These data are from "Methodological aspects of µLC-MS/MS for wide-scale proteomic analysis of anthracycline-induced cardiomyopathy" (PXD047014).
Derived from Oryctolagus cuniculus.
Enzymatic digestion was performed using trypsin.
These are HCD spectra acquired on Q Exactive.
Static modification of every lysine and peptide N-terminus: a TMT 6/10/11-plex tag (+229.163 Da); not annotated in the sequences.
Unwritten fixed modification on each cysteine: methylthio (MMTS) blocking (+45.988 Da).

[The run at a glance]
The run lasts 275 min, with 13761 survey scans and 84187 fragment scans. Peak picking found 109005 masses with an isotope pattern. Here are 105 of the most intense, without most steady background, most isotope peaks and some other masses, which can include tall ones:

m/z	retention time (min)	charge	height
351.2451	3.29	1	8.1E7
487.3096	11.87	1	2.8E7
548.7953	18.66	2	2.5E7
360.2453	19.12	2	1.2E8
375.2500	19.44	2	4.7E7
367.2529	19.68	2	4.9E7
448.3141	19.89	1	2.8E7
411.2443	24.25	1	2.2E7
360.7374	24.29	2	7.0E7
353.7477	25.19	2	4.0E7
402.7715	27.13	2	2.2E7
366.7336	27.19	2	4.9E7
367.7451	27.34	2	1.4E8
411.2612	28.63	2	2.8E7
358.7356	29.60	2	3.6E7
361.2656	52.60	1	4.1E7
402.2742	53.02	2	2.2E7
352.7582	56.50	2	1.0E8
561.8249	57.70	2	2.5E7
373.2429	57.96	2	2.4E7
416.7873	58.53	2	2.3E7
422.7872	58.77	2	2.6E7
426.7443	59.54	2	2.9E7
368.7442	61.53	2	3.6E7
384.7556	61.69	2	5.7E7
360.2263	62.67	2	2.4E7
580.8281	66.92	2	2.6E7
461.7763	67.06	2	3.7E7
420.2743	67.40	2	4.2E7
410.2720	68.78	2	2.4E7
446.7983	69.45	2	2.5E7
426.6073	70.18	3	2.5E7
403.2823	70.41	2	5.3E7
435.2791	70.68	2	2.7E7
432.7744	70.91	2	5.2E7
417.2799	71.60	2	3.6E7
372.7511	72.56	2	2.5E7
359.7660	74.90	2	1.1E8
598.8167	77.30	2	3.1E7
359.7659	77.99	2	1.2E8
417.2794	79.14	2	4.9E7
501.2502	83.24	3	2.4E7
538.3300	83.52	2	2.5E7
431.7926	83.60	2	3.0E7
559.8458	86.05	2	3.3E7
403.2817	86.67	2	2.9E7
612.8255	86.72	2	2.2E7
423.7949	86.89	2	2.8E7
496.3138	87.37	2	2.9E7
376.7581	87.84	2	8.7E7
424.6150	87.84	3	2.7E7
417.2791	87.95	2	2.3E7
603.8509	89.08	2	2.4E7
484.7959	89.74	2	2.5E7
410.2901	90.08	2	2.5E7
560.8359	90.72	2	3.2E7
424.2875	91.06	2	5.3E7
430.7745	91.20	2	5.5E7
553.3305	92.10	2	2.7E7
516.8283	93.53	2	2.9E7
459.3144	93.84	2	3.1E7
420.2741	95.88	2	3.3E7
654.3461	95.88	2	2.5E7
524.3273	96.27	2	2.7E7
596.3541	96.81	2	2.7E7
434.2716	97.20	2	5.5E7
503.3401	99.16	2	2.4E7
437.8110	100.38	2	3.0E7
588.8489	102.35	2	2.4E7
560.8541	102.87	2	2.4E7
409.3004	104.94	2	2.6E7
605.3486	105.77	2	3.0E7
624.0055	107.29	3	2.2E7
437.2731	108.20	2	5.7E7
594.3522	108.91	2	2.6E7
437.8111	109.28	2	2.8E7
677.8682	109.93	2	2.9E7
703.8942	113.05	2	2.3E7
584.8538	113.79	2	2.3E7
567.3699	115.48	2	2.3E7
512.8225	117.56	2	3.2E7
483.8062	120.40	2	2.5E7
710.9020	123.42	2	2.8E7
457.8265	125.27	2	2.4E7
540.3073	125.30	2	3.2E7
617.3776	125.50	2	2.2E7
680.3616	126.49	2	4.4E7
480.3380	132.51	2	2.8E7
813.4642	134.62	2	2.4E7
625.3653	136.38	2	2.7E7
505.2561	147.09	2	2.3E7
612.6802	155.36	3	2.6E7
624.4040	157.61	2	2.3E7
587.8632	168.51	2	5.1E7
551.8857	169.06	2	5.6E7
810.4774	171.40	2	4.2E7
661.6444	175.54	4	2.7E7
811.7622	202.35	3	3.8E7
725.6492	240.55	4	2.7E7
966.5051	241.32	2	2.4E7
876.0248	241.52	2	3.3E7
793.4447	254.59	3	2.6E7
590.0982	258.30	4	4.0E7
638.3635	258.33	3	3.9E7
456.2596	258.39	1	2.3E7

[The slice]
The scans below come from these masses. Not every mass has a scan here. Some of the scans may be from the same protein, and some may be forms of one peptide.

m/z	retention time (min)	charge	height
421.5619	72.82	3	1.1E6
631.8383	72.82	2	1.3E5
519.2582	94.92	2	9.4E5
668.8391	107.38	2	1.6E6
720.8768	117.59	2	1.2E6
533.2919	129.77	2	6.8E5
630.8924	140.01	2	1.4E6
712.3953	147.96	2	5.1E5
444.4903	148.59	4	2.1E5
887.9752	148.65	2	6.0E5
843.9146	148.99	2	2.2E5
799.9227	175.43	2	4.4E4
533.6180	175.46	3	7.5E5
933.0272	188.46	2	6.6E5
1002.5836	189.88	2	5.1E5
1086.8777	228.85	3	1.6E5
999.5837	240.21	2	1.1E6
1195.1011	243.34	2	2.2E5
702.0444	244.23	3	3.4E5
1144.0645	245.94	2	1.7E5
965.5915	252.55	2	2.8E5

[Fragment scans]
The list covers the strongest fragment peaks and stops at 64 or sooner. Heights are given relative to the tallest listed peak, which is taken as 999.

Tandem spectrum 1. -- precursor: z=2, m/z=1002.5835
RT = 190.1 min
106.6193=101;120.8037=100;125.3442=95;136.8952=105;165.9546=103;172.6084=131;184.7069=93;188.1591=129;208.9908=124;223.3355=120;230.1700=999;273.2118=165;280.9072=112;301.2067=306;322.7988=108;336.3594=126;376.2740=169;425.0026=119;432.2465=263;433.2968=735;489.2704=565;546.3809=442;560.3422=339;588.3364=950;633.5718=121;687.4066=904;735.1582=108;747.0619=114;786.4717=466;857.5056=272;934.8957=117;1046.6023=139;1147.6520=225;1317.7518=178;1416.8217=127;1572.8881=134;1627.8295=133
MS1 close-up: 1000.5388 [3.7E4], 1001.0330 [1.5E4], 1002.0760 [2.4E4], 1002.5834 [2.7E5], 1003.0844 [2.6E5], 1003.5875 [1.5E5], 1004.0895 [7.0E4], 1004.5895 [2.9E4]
Marked peaks:
376.2740 → y1+
433.2968 → y2+
546.3809 → y3+
1046.6023 → y8+
1147.6520 → y9+
1317.7518 → y11+
1416.8217 → y12+
301.2067 → b1+
432.2465 → b2+
489.2704 → b3+
588.3364 → b4+
687.4066 → b5+
786.4717 → b6+
857.5056 → b7+
273.2118 → a1+
560.3422 → a4+
230.1700 → whole tag
Peptide matches:
1. AMGVVVATGVNTEIGK, confident
Protein: Sarcoplasmic/endoplasmic reticulum calcium ATPase 2 (ATP2A2, P20647)

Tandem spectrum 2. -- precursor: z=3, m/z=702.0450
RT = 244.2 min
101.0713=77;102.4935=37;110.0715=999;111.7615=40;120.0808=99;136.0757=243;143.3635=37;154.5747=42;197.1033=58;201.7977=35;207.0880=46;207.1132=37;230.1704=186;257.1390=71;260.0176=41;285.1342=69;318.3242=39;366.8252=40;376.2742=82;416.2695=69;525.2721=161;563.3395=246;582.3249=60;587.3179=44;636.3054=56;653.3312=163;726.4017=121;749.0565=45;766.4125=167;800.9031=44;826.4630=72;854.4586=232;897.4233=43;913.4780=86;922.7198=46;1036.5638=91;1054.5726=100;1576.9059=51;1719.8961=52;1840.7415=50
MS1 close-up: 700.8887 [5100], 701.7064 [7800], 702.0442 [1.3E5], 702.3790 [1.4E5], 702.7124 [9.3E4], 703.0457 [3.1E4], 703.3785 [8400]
Marked peaks:
376.2742 → y1+
525.2721 → y2+
653.3312 → y3+
766.4125 → y4+
913.4780 → y5+
416.2695 → b2+
563.3395 → b3+
726.4017 → b4+
854.4586 → b5+
1054.5726 → b7+
636.3054 → y3-NH3+
1036.5638 → b7-H2O+
587.3179 → b8-H2O++
826.4630 → a5+
257.1390 → int HF-CO
285.1342 → int HF
101.0713 → imm(Q)
110.0715 → imm(H)
120.0808 → imm(F)
136.0757 → imm(Y)
230.1704 → whole tag
Peptide matches:
1. VSFYQLSHFLQCK, confident
Protein: Sarcoplasmic/endoplasmic reticulum calcium ATPase 2 (ATP2A2, P20647)

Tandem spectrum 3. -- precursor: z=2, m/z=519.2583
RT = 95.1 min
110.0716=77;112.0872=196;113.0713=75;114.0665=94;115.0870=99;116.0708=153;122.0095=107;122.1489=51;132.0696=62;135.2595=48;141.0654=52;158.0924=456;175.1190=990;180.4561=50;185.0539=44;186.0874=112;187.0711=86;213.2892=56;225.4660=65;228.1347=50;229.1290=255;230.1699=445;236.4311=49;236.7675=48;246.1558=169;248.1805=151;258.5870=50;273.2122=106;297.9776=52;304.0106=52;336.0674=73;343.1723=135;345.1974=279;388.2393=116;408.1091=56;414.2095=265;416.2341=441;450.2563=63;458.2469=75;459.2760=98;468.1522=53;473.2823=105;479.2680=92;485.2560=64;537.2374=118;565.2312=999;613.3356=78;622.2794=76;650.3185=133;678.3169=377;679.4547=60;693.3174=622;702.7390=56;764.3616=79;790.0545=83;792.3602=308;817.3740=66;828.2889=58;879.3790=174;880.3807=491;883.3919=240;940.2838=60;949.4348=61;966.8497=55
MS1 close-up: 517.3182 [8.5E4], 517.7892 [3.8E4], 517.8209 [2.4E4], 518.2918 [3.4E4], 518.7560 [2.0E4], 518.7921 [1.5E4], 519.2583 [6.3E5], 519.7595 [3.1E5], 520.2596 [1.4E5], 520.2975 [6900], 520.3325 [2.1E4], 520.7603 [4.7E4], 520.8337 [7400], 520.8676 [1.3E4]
Marked peaks:
175.1190 → y1+
246.1558 → y2+
473.2823 → y4+
622.2794 → y5+
693.3174 → y6+
345.1974 → b1+
416.2341 → b2+
565.2312 → b3+
678.3169 → b4+
792.3602 → b5+
158.0924 → y1-NH3+
229.1290 → y2-NH3+
343.1723 → y3-NH3+
388.2393 → a2+
537.2374 → a3+
650.3185 → a4+
764.3616 → a5+
186.0874 → int NA
228.1347 → int LN
112.0872 → imm(R-NH3)
230.1699 → whole tag
Peptide matches:
1. DACLNAR, confident
Protein: Sarcoplasmic/endoplasmic reticulum calcium ATPase 2 (ATP2A2, P20647)

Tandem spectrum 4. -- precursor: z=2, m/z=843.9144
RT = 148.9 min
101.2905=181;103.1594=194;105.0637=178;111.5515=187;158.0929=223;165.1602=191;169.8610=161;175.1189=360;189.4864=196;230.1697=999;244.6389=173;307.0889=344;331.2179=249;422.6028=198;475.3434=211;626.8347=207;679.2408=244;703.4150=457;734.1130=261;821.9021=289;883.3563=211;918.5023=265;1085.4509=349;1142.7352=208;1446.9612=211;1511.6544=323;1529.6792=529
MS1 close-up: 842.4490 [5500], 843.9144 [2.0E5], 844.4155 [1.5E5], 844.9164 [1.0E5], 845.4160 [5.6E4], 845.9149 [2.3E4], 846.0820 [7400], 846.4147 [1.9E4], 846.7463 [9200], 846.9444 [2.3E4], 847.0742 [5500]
Marked peaks:
175.1189 → y1+
883.3563 → y7+
1085.4509 → y9+
331.2179 → b1+
703.4150 → b5+
918.5023 → b7+
158.0929 → y1-NH3+
307.0889 → y2-NH3+
230.1697 → whole tag
Peptide matches:
1. TGTLTTNQMSVCR, confident
Protein: Sarcoplasmic/endoplasmic reticulum calcium ATPase 2 (ATP2A2, P20647)

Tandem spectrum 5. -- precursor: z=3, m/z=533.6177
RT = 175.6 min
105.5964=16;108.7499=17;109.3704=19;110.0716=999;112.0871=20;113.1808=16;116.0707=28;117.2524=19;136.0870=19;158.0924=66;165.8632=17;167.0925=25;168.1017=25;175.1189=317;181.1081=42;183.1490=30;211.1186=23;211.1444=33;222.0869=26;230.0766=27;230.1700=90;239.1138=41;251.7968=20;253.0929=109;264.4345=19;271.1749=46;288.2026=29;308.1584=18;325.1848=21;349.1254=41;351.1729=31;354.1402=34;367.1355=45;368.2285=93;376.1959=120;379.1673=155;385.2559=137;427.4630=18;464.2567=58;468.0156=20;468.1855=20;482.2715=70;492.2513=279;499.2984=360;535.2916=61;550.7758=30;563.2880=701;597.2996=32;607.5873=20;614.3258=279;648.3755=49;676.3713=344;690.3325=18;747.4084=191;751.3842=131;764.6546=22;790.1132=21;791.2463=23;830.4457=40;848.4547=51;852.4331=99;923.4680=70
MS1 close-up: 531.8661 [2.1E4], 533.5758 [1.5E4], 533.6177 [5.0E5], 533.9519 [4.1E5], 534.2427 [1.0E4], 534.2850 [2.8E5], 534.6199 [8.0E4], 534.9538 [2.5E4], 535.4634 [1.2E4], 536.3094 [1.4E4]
Marked peaks:
175.1189 → y1+
288.2026 → y2+
385.2559 → y3+
499.2984 → y4+
614.3258 → y5+
751.3842 → y6+
376.1959 → y6++
852.4331 → y7+
923.4680 → y8+
379.1673 → b1+
492.2513 → b2+
563.2880 → b3+
676.3713 → b4+
747.4084 → b5+
848.4547 → b6+
550.7758 → b8++
158.0924 → y1-NH3+
271.1749 → y2-NH3+
368.2285 → y3-NH3+
482.2715 → y4-NH3+
597.2996 → y5-NH3+
830.4457 → b6-H2O+
351.1729 → a1+
464.2567 → a2+
535.2916 → a3+
648.3755 → a4+
183.1490 → int PL-CO
211.1186 → int TH-CO
211.1444 → int PL
230.0766 → int DN
239.1138 → int TH
253.0929 → int HD
325.1848 → int NPL
354.1402 → int THD
367.1355 → int HDN
468.1855 → int THDN
110.0716 → imm(H)
112.0871 → imm(R-NH3)
230.1700 → whole tag
Peptide matches:
1. CLALATHDNPLR, confident
Protein: Sarcoplasmic/endoplasmic reticulum calcium ATPase 2 (ATP2A2, P20647)

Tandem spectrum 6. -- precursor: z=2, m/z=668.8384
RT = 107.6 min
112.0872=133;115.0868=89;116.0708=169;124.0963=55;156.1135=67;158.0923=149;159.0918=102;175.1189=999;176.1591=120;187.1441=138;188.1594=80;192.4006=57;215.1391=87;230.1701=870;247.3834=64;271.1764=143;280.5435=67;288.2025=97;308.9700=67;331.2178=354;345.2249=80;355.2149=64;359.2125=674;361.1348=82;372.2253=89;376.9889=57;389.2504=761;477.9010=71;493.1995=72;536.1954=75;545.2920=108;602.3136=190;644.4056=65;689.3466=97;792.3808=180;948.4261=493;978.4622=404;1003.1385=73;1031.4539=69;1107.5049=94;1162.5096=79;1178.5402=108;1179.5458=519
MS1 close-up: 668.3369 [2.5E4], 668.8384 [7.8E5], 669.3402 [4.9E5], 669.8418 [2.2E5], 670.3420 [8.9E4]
Marked peaks:
175.1189 → y1+
288.2025 → y2+
389.2504 → y3+
792.3808 → y8+
978.4622 → y9+
359.2125 → b1+
545.2920 → b2+
602.3136 → b3+
689.3466 → b4+
948.4261 → b7+
158.0923 → y1-NH3+
271.1764 → y2-NH3+
372.2253 → y3-NH3+
1031.4539 → b8-H2O+
331.2178 → a1+
187.1441 → int TL-CO
215.1391 → int TL
361.1348 → int GSDT
112.0872 → imm(R-NH3)
159.0918 → imm(W)
230.1701 → whole tag
Peptide matches:
1. EWGSGSDTLR, confident
Protein: Sarcoplasmic/endoplasmic reticulum calcium ATPase 2 (ATP2A2, P20647)

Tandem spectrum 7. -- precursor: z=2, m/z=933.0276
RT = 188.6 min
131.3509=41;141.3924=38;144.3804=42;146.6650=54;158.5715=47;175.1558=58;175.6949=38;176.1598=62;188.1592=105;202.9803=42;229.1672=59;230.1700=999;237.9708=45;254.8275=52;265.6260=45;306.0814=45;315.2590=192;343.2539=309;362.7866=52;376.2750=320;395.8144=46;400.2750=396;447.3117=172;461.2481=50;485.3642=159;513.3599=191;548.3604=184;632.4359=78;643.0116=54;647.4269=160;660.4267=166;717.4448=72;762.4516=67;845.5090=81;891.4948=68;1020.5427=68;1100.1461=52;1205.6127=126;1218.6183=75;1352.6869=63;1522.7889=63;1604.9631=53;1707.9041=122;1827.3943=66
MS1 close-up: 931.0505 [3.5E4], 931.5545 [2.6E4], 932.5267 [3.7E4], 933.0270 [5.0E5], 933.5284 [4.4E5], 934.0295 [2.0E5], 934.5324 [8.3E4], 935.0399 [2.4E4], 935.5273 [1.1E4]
Marked peaks:
376.2750 → y1+
447.3117 → y2+
548.3604 → y3+
647.4269 → y4+
762.4516 → y5+
891.4948 → y6+
1020.5427 → y7+
1205.6127 → y9+
1352.6869 → y10+
1522.7889 → y12+
343.2539 → b1+
400.2750 → b2+
513.3599 → b3+
660.4267 → b4+
717.4448 → b5+
845.5090 → b6+
1218.6183 → b9+
315.2590 → a1+
485.3642 → a3+
632.4359 → a4+
230.1700 → whole tag
Peptide matches:
1. IGIFGQEEDVTAK, confident
Protein: Sarcoplasmic/endoplasmic reticulum calcium ATPase 2 (ATP2A2, P20647)

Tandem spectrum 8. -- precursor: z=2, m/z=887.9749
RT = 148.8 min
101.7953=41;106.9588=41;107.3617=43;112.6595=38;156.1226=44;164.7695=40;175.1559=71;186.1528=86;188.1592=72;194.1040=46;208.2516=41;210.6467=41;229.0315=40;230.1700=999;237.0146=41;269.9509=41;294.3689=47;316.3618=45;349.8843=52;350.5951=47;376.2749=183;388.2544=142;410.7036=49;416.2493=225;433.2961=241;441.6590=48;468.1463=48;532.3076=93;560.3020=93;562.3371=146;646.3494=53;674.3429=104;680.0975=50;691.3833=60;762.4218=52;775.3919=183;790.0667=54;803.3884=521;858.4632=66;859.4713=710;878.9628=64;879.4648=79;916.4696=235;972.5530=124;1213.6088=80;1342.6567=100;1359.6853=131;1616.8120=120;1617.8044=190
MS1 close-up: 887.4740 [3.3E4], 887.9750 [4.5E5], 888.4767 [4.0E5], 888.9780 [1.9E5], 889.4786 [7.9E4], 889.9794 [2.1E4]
Marked peaks:
376.2749 → y1+
433.2961 → y2+
562.3371 → y3+
691.3833 → y4+
762.4218 → y5+
859.4713 → y6+
972.5530 → y7+
1359.6853 → y11+
416.2493 → b1+
560.3020 → b3+
674.3429 → b4+
803.3884 → b5+
916.4696 → b6+
1213.6088 → b9+
1342.6567 → b10+
388.2544 → a1+
532.3076 → a3+
646.3494 → a4+
775.3919 → a5+
878.9628 → parent-H2O++
879.4648 → parent-NH3++
230.1700 → whole tag
Peptide matches:
1. WGSNELPAEEGK, confident
Protein: Sarcoplasmic/endoplasmic reticulum calcium ATPase 2 (ATP2A2, P20647)

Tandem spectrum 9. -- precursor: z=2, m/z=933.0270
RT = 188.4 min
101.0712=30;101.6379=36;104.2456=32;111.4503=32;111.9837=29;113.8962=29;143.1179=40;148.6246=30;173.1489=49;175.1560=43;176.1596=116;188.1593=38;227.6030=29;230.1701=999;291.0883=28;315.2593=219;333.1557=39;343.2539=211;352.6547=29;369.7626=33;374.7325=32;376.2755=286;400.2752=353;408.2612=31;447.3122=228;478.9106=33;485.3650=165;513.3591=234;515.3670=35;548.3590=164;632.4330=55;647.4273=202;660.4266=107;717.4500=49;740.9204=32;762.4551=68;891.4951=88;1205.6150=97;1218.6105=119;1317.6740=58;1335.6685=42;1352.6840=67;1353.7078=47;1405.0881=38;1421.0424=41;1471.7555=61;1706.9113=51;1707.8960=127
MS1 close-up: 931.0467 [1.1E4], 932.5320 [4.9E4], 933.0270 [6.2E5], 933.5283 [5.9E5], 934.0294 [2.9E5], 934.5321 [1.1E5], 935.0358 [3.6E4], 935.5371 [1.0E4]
The same precursor as scan 7 and at about the same time. The peaks in common include that scan's y1+, y2+, y3+, y4+, y5+, y6+, y9+ and y10+.
Marked peaks:
376.2755 → y1+
447.3122 → y2+
548.3590 → y3+
647.4273 → y4+
762.4551 → y5+
891.4951 → y6+
1205.6150 → y9+
1352.6840 → y10+
343.2539 → b1+
400.2752 → b2+
513.3591 → b3+
660.4266 → b4+
717.4500 → b5+
1218.6105 → b9+
1317.6740 → b10+
1335.6685 → y10-NH3+
1471.7555 → b12-H2O+
315.2593 → a1+
485.3650 → a3+
632.4330 → a4+
333.1557 → int FGQ
101.0712 → imm(Q)
230.1701 → whole tag
Peptide matches:
1. IGIFGQEEDVTAK, confident
Protein: Sarcoplasmic/endoplasmic reticulum calcium ATPase 2 (ATP2A2, P20647)

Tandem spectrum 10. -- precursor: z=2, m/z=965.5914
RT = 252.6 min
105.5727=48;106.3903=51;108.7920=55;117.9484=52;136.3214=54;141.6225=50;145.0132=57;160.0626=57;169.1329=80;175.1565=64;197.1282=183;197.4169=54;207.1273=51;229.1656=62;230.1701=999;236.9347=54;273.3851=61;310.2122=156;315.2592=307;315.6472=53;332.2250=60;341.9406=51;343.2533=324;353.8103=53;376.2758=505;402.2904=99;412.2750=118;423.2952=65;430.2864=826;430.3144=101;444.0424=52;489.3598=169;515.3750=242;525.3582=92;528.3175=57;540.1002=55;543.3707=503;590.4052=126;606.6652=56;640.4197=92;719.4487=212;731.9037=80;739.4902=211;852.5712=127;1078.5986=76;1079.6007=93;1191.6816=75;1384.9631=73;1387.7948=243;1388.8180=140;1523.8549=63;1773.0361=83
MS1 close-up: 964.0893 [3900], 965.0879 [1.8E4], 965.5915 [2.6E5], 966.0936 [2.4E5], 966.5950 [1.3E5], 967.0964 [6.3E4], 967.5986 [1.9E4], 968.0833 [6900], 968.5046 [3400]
Marked peaks:
376.2758 → y1+
489.3598 → y2+
590.4052 → y3+
719.4487 → y4+
1078.5986 → y7+
1191.6816 → y8+
1387.7948 → y10+
343.2533 → b1+
430.2864 → b2+
543.3707 → b3+
640.4197 → b4+
739.4902 → b5+
852.5712 → b6+
412.2750 → b2-H2O+
525.3582 → b3-H2O+
315.2592 → a1+
402.2904 → a2+
515.3750 → a3+
169.1329 → int PV-CO
197.1282 → int PV
310.2122 → int LPV
423.2952 → int LPVI
230.1701 → whole tag
1079.6007 → y7+ M+1
Peptide matches:
1. ISLPVILMDETLK, confident
Protein: Sarcoplasmic/endoplasmic reticulum calcium ATPase 2 (ATP2A2, P20647)

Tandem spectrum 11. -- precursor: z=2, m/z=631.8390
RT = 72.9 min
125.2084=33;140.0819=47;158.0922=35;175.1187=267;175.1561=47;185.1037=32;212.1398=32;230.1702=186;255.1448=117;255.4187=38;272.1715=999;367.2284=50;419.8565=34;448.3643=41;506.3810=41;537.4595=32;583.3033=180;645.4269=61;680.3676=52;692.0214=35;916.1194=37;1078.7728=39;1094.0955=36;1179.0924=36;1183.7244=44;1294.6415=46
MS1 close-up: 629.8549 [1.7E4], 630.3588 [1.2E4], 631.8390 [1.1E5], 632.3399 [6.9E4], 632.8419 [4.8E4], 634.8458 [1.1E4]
Marked peaks:
175.1187 → y1+
272.1715 → y2+
367.2284 → b1+
583.3033 → b3+
158.0922 → y1-NH3+
255.1448 → y2-NH3+
230.1702 → whole tag
Peptide matches:
1. HTDPVPDPR, confident
Protein: Sarcoplasmic/endoplasmic reticulum calcium ATPase 2 (ATP2A2, P20647)

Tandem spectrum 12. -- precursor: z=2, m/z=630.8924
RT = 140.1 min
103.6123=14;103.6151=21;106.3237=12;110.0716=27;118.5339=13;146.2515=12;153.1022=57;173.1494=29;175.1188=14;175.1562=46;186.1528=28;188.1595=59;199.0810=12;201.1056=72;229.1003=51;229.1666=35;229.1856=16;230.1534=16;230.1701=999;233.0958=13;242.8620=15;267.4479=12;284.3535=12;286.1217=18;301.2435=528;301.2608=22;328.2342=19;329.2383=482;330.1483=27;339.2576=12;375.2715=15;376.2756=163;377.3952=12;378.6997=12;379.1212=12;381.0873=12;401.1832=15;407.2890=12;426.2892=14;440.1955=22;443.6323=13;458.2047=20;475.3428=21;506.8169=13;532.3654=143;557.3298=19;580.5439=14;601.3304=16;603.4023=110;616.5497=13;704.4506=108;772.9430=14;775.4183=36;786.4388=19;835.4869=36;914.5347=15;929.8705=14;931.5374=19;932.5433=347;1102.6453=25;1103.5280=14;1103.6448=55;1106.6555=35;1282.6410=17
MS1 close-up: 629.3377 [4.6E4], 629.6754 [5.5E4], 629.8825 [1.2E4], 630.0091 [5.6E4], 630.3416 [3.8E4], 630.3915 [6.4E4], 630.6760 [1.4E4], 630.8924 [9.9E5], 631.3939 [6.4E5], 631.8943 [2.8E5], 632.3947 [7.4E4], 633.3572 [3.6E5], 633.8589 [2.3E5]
Marked peaks:
376.2756 → y1+
475.3428 → y2+
532.3654 → y3+
603.4023 → y4+
704.4506 → y5+
835.4869 → y6+
932.5433 → y7+
329.2383 → b1+
426.2892 → b2+
557.3298 → b3+
786.4388 → b6+
914.5347 → y7-H2O+
301.2435 → a1+
201.1056 → int PM-CO
229.1003 → int PM
233.0958 → int MT
330.1483 → int PMT
401.1832 → int PMTA
458.2047 → int PMTAG
230.1701 → whole tag
Peptide matches:
1. VPMTAGVK, confident
Protein: Sarcoplasmic/endoplasmic reticulum calcium ATPase 2 (ATP2A2, P20647)

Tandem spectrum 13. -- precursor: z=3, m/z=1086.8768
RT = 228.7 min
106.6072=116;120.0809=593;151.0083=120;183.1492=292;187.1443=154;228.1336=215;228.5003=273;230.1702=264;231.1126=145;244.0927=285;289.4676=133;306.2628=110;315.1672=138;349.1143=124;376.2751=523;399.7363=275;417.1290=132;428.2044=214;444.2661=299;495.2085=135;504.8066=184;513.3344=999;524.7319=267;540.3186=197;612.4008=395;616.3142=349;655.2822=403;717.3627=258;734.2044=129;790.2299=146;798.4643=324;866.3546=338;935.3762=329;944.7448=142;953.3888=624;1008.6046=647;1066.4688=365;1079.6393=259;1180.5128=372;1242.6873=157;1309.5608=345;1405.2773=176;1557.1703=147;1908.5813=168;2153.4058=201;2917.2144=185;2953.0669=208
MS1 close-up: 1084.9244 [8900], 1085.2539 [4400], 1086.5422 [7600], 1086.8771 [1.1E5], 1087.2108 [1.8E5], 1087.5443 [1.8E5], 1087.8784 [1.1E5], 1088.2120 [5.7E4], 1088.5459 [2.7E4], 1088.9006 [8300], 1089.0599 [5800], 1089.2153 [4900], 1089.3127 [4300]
Marked peaks:
376.2751 → y1+
513.3344 → y2+
612.4008 → y3+
798.4643 → y5+
399.7363 → y5++
1008.6046 → y7+
504.8066 → y7++
1079.6393 → y8+
540.3186 → y8++
1242.6873 → y9+
444.2661 → b2+
616.3142 → b4+
717.3627 → b5+
866.3546 → b6+
953.3888 → b7+
1066.4688 → b8+
1180.5128 → b9+
1309.5608 → b10+
935.3762 → b7-H2O+
228.1336 → int LN
244.0927 → int NE
315.1672 → int SLN
120.0809 → imm(F)
230.1702 → whole tag
Peptide matches:
1. VDGDTCSLNEFTITGSTYAPIGEVHK, confident
Protein: Sarcoplasmic/endoplasmic reticulum calcium ATPase 2 (ATP2A2, P20647)

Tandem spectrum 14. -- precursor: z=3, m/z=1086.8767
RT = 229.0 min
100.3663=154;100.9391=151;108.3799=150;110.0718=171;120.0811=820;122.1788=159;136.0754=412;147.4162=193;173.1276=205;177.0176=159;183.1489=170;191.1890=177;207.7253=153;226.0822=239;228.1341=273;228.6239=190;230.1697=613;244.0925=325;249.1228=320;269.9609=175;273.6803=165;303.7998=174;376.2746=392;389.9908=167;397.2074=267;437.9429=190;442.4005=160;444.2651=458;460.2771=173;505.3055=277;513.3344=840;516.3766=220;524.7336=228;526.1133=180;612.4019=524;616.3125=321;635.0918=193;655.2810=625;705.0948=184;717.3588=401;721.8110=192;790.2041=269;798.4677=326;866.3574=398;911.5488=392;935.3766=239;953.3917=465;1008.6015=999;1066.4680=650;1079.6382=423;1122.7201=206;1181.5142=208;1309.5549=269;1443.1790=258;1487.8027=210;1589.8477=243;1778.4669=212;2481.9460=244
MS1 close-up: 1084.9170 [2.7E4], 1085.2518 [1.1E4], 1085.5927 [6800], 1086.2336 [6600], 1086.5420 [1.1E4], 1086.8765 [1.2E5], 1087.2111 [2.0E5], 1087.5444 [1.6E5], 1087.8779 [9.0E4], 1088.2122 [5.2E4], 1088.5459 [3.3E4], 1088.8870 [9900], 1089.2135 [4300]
Same precursor as scan 13 and at about the same time. Recurring here: that scan's b8+, b10+, y1+, y2+, y3+, y5+, y7+ and y8+.
Marked peaks:
376.2746 → y1+
513.3344 → y2+
612.4019 → y3+
798.4677 → y5+
911.5488 → y6+
1008.6015 → y7+
1079.6382 → y8+
1487.8027 → y12+
444.2651 → b2+
616.3125 → b4+
717.3588 → b5+
866.3574 → b6+
953.3917 → b7+
1066.4680 → b8+
1309.5549 → b10+
935.3766 → b7-H2O+
226.0822 → int NE-H2O
228.1341 → int LN
244.0925 → int NE
249.1228 → int FT
397.2074 → int PIGE
110.0718 → imm(H)
120.0811 → imm(F)
136.0754 → imm(Y)
230.1697 → whole tag
Peptide matches:
1. VDGDTCSLNEFTITGSTYAPIGEVHK, confident
Protein: Sarcoplasmic/endoplasmic reticulum calcium ATPase 2 (ATP2A2, P20647)

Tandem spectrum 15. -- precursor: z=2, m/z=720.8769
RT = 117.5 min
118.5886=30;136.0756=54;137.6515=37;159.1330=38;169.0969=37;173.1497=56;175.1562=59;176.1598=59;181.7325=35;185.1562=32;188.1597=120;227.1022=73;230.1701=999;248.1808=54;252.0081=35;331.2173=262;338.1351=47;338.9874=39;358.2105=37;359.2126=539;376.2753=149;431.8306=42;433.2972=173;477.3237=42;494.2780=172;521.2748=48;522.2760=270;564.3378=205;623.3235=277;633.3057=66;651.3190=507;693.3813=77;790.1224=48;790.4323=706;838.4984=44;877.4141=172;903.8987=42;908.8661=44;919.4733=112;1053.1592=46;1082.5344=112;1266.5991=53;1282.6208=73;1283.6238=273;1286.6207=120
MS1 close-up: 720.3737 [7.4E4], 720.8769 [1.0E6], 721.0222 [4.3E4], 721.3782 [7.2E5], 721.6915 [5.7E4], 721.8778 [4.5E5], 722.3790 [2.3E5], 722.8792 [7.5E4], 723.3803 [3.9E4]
Marked peaks:
376.2753 → y1+
433.2972 → y2+
564.3378 → y3+
693.3813 → y4+
790.4323 → y5+
919.4733 → y6+
1082.5344 → y7+
359.2126 → b1+
522.2760 → b2+
651.3190 → b3+
877.4141 → b5+
633.3057 → b3-H2O+
331.2173 → a1+
494.2780 → a2+
623.3235 → a3+
227.1022 → int EP
136.0756 → imm(Y)
230.1701 → whole tag
Peptide matches:
1. EYEPEMGK, confident
Protein: Sarcoplasmic/endoplasmic reticulum calcium ATPase 2 (ATP2A2, P20647) (or a close relative)

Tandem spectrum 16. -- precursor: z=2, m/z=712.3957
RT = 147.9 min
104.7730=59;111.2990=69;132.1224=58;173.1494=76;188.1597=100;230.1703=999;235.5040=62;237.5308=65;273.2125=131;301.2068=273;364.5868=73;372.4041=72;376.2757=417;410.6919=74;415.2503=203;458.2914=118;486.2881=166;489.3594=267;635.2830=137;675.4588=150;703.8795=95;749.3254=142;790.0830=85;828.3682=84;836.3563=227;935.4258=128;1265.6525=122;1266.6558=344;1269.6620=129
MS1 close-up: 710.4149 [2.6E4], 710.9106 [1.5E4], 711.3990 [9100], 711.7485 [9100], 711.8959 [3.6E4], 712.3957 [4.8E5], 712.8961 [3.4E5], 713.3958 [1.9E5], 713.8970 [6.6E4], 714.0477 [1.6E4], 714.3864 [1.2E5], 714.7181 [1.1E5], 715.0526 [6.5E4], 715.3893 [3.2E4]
Marked peaks:
376.2757 → y1+
489.3594 → y2+
675.4588 → y4+
301.2068 → b1+
415.2503 → b2+
486.2881 → b3+
635.2830 → b4+
749.3254 → b5+
836.3563 → b6+
935.4258 → b7+
273.2125 → a1+
458.2914 → a3+
703.8795 → parent-NH3++
230.1703 → whole tag
Peptide matches:
1. ANACNSVIK, confident
Protein: Sarcoplasmic/endoplasmic reticulum calcium ATPase 2 (ATP2A2, P20647)

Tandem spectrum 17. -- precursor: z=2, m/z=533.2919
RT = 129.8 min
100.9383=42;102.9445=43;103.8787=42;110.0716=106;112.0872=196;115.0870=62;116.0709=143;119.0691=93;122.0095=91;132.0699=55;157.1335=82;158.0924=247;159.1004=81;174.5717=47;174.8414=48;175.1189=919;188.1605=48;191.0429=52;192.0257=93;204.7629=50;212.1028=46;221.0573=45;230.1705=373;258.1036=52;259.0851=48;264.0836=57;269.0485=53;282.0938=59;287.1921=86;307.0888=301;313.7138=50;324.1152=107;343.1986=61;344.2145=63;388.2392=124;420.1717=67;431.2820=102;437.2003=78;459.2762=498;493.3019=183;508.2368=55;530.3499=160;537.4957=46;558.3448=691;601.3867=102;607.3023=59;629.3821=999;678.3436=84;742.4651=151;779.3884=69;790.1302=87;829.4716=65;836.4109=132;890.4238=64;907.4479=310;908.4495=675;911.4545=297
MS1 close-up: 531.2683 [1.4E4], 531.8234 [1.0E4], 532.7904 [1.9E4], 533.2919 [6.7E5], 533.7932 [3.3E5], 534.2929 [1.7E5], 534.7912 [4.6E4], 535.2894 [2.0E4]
Marked peaks:
175.1189 → y1+
324.1152 → y2+
437.2003 → y3+
508.2368 → y4+
607.3023 → y5+
678.3436 → y6+
779.3884 → y7+
287.1921 → b1+
388.2392 → b2+
459.2762 → b3+
558.3448 → b4+
629.3821 → b5+
742.4651 → b6+
158.0924 → y1-NH3+
307.0888 → y2-NH3+
420.1717 → y3-NH3+
431.2820 → a3+
530.3499 → a4+
601.3867 → a5+
343.1986 → int TAVA
112.0872 → imm(R-NH3)
230.1705 → whole tag
Peptide matches:
1. GTAVAICR, confident
Protein: Sarcoplasmic/endoplasmic reticulum calcium ATPase 2 (ATP2A2, P20647)

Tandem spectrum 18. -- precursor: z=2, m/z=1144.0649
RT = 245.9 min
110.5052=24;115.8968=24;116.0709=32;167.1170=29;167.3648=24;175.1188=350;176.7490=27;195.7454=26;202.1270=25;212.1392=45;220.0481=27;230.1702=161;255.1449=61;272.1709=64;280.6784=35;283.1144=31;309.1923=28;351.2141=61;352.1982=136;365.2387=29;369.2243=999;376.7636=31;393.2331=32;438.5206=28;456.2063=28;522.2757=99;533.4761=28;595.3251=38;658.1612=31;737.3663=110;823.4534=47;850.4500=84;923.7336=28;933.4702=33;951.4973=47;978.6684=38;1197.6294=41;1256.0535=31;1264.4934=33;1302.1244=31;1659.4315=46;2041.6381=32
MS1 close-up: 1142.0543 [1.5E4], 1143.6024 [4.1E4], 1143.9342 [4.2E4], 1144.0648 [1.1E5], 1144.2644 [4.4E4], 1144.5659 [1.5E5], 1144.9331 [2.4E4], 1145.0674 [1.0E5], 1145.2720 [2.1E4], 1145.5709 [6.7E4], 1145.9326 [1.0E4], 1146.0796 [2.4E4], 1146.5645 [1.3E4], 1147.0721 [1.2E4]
Marked peaks:
175.1188 → y1+
272.1709 → y2+
369.2243 → y3+
393.2331 → b1+
522.2757 → b2+
737.3663 → b4+
850.4500 → b5+
951.4973 → b6+
1197.6294 → b8+
255.1449 → y2-NH3+
351.2141 → y3-H2O+
352.1982 → y3-NH3+
365.2387 → a1+
595.3251 → a3+
230.1702 → whole tag
Peptide matches:
1. YETNLTFVGCVGMLDPPR, confident
Protein: Sarcoplasmic/endoplasmic reticulum calcium ATPase 2 (ATP2A2, P20647)

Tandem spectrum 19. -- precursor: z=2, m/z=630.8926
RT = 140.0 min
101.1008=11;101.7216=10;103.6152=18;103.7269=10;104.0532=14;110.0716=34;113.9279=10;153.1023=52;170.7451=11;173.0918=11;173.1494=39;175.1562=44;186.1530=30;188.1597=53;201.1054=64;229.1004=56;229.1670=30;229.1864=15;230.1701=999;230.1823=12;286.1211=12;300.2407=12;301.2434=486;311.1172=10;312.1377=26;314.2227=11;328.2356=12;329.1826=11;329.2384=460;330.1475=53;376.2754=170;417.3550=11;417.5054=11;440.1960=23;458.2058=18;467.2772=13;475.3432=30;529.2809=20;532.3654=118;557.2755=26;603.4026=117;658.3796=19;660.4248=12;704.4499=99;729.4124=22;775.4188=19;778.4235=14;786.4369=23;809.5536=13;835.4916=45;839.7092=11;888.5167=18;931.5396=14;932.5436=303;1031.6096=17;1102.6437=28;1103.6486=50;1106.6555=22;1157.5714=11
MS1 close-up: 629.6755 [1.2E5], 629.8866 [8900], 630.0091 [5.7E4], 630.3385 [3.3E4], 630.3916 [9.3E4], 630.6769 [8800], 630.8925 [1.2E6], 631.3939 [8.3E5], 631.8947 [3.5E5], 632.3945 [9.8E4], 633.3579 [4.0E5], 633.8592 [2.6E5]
Same precursor as scan 12 and at about the same time. The peaks in common include that scan's b6+, y1+, y2+, y3+, y4+, y5+, y6+ and y7+.
Marked peaks:
376.2754 → y1+
475.3432 → y2+
532.3654 → y3+
603.4026 → y4+
704.4499 → y5+
835.4916 → y6+
932.5436 → y7+
329.2384 → b1+
658.3796 → b4+
729.4124 → b5+
786.4369 → b6+
301.2434 → a1+
173.0918 → int TA
201.1054 → int PM-CO
229.1004 → int PM
312.1377 → int PMT-H2O
329.1826 → int TAGV
330.1475 → int PMT
458.2058 → int PMTAG
557.2755 → int PMTAGV
104.0532 → imm(M)
230.1701 → whole tag
Peptide matches:
1. VPMTAGVK, confident
Protein: Sarcoplasmic/endoplasmic reticulum calcium ATPase 2 (ATP2A2, P20647)

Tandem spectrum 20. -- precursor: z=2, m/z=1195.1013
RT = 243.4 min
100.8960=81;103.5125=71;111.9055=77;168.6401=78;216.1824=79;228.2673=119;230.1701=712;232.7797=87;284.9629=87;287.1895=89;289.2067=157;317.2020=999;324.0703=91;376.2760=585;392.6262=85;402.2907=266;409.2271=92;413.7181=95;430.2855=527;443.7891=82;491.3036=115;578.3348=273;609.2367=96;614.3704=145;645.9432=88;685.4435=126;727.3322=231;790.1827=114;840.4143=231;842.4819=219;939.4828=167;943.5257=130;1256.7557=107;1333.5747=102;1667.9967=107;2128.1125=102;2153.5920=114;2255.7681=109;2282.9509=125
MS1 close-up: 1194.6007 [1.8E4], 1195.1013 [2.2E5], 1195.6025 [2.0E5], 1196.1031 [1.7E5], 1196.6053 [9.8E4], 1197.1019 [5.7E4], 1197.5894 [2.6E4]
Marked peaks:
376.2760 → y1+
491.3036 → y2+
578.3348 → y3+
727.3322 → y4+
840.4143 → y5+
939.4828 → y6+
1333.5747 → y10+
317.2020 → b1+
430.2855 → b2+
614.3704 → b4+
842.4819 → b6+
943.5257 → b7+
289.2067 → a1+
402.2907 → a2+
230.1701 → whole tag
Peptide matches:
1. SLPSVETLGCTSVICSDK, confident
Protein: Sarcoplasmic/endoplasmic reticulum calcium ATPase 2 (ATP2A2, P20647) (or a close relative)

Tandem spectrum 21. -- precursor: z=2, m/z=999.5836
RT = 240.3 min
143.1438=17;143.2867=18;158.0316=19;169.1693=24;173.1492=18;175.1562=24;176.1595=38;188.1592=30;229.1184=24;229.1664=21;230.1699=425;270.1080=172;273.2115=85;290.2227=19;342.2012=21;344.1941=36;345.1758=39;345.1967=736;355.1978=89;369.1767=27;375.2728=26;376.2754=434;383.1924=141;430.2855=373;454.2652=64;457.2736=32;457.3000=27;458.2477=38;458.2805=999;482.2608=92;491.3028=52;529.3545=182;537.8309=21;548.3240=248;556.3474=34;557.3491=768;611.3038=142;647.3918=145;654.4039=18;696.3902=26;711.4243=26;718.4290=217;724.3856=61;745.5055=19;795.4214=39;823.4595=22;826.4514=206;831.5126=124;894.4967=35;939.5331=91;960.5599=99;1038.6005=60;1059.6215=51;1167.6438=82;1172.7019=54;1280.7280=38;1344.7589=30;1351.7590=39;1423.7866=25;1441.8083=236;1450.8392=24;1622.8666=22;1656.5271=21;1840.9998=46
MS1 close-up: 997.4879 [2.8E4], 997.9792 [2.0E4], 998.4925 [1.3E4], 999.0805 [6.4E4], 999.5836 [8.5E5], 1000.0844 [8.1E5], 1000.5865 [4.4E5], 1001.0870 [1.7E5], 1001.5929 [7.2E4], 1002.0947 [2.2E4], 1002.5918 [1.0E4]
Marked peaks:
376.2754 → y1+
491.3028 → y2+
548.3240 → y3+
647.3918 → y4+
718.4290 → y5+
831.5126 → y6+
960.5599 → y7+
1059.6215 → y8+
1172.7019 → y9+
1344.7589 → y11+
1441.8083 → y12+
345.1967 → b1+
458.2805 → b2+
557.3491 → b3+
654.4039 → b4+
711.4243 → b5+
826.4514 → b6+
939.5331 → b7+
1038.6005 → b8+
1167.6438 → b9+
1280.7280 → b10+
1351.7590 → b11+
1450.8392 → b12+
1423.7866 → y12-H2O+
430.2855 → a2+
529.3545 → a3+
229.1184 → int DI
270.1080 → int PGD
342.2012 → int IVE
369.1767 → int VPGD
383.1924 → int PGDI
482.2608 → int PGDIV
611.3038 → int PGDIVE
230.1699 → whole tag
Peptide matches:
1. DIVPGDIVEIAVGDK, confident
Protein: Sarcoplasmic/endoplasmic reticulum calcium ATPase 2 (ATP2A2, P20647)

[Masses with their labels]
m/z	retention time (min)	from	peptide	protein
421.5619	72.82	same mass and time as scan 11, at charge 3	HTDPVPDPR	ATP2A2
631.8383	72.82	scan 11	HTDPVPDPR	ATP2A2
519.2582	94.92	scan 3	DACLNAR	ATP2A2
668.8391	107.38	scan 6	EWGSGSDTLR	ATP2A2
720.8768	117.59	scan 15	EYEPEMGK	ATP2A2 (or a close relative)
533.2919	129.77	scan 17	GTAVAICR	ATP2A2
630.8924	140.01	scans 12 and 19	VPMTAGVK	ATP2A2
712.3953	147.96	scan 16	ANACNSVIK	ATP2A2
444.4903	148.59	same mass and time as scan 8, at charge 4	WGSNELPAEEGK	ATP2A2
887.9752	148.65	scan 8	WGSNELPAEEGK	ATP2A2
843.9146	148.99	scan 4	TGTLTTNQMSVCR	ATP2A2
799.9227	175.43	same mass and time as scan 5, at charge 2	CLALATHDNPLR	ATP2A2
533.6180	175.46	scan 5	CLALATHDNPLR	ATP2A2
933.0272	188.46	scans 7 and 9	IGIFGQEEDVTAK	ATP2A2
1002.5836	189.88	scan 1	AMGVVVATGVNTEIGK	ATP2A2
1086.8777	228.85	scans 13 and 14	VDGDTCSLNEFTITGSTYAPIGEVHK	ATP2A2
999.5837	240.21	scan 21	DIVPGDIVEIAVGDK	ATP2A2
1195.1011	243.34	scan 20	SLPSVETLGCTSVICSDK	ATP2A2 (or a close relative)
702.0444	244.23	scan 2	VSFYQLSHFLQCK	ATP2A2
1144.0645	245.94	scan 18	YETNLTFVGCVGMLDPPR	ATP2A2
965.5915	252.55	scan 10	ISLPVILMDETLK	ATP2A2

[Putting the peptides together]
- Scans 1, 2, 3, 4, 5, 6, 7, 8, 9, 10, 11, 12, 13, 14, 15, 16, 17, 18, 19, 20 and 21: 18 peptides of Sarcoplasmic/endoplasmic reticulum calcium ATPase 2 (ATP2A2, P20647). These scans cover residues 36-47, 121-128, 144-158, 190-198, 219-234, 335-365, 372-397, 468-476, 534-541, 550-571, 586-603, 629-636, 638-650, 667-673, 864-876 and 972-984 of its 1042 residues. 2 of the peptides could also come from a close relative.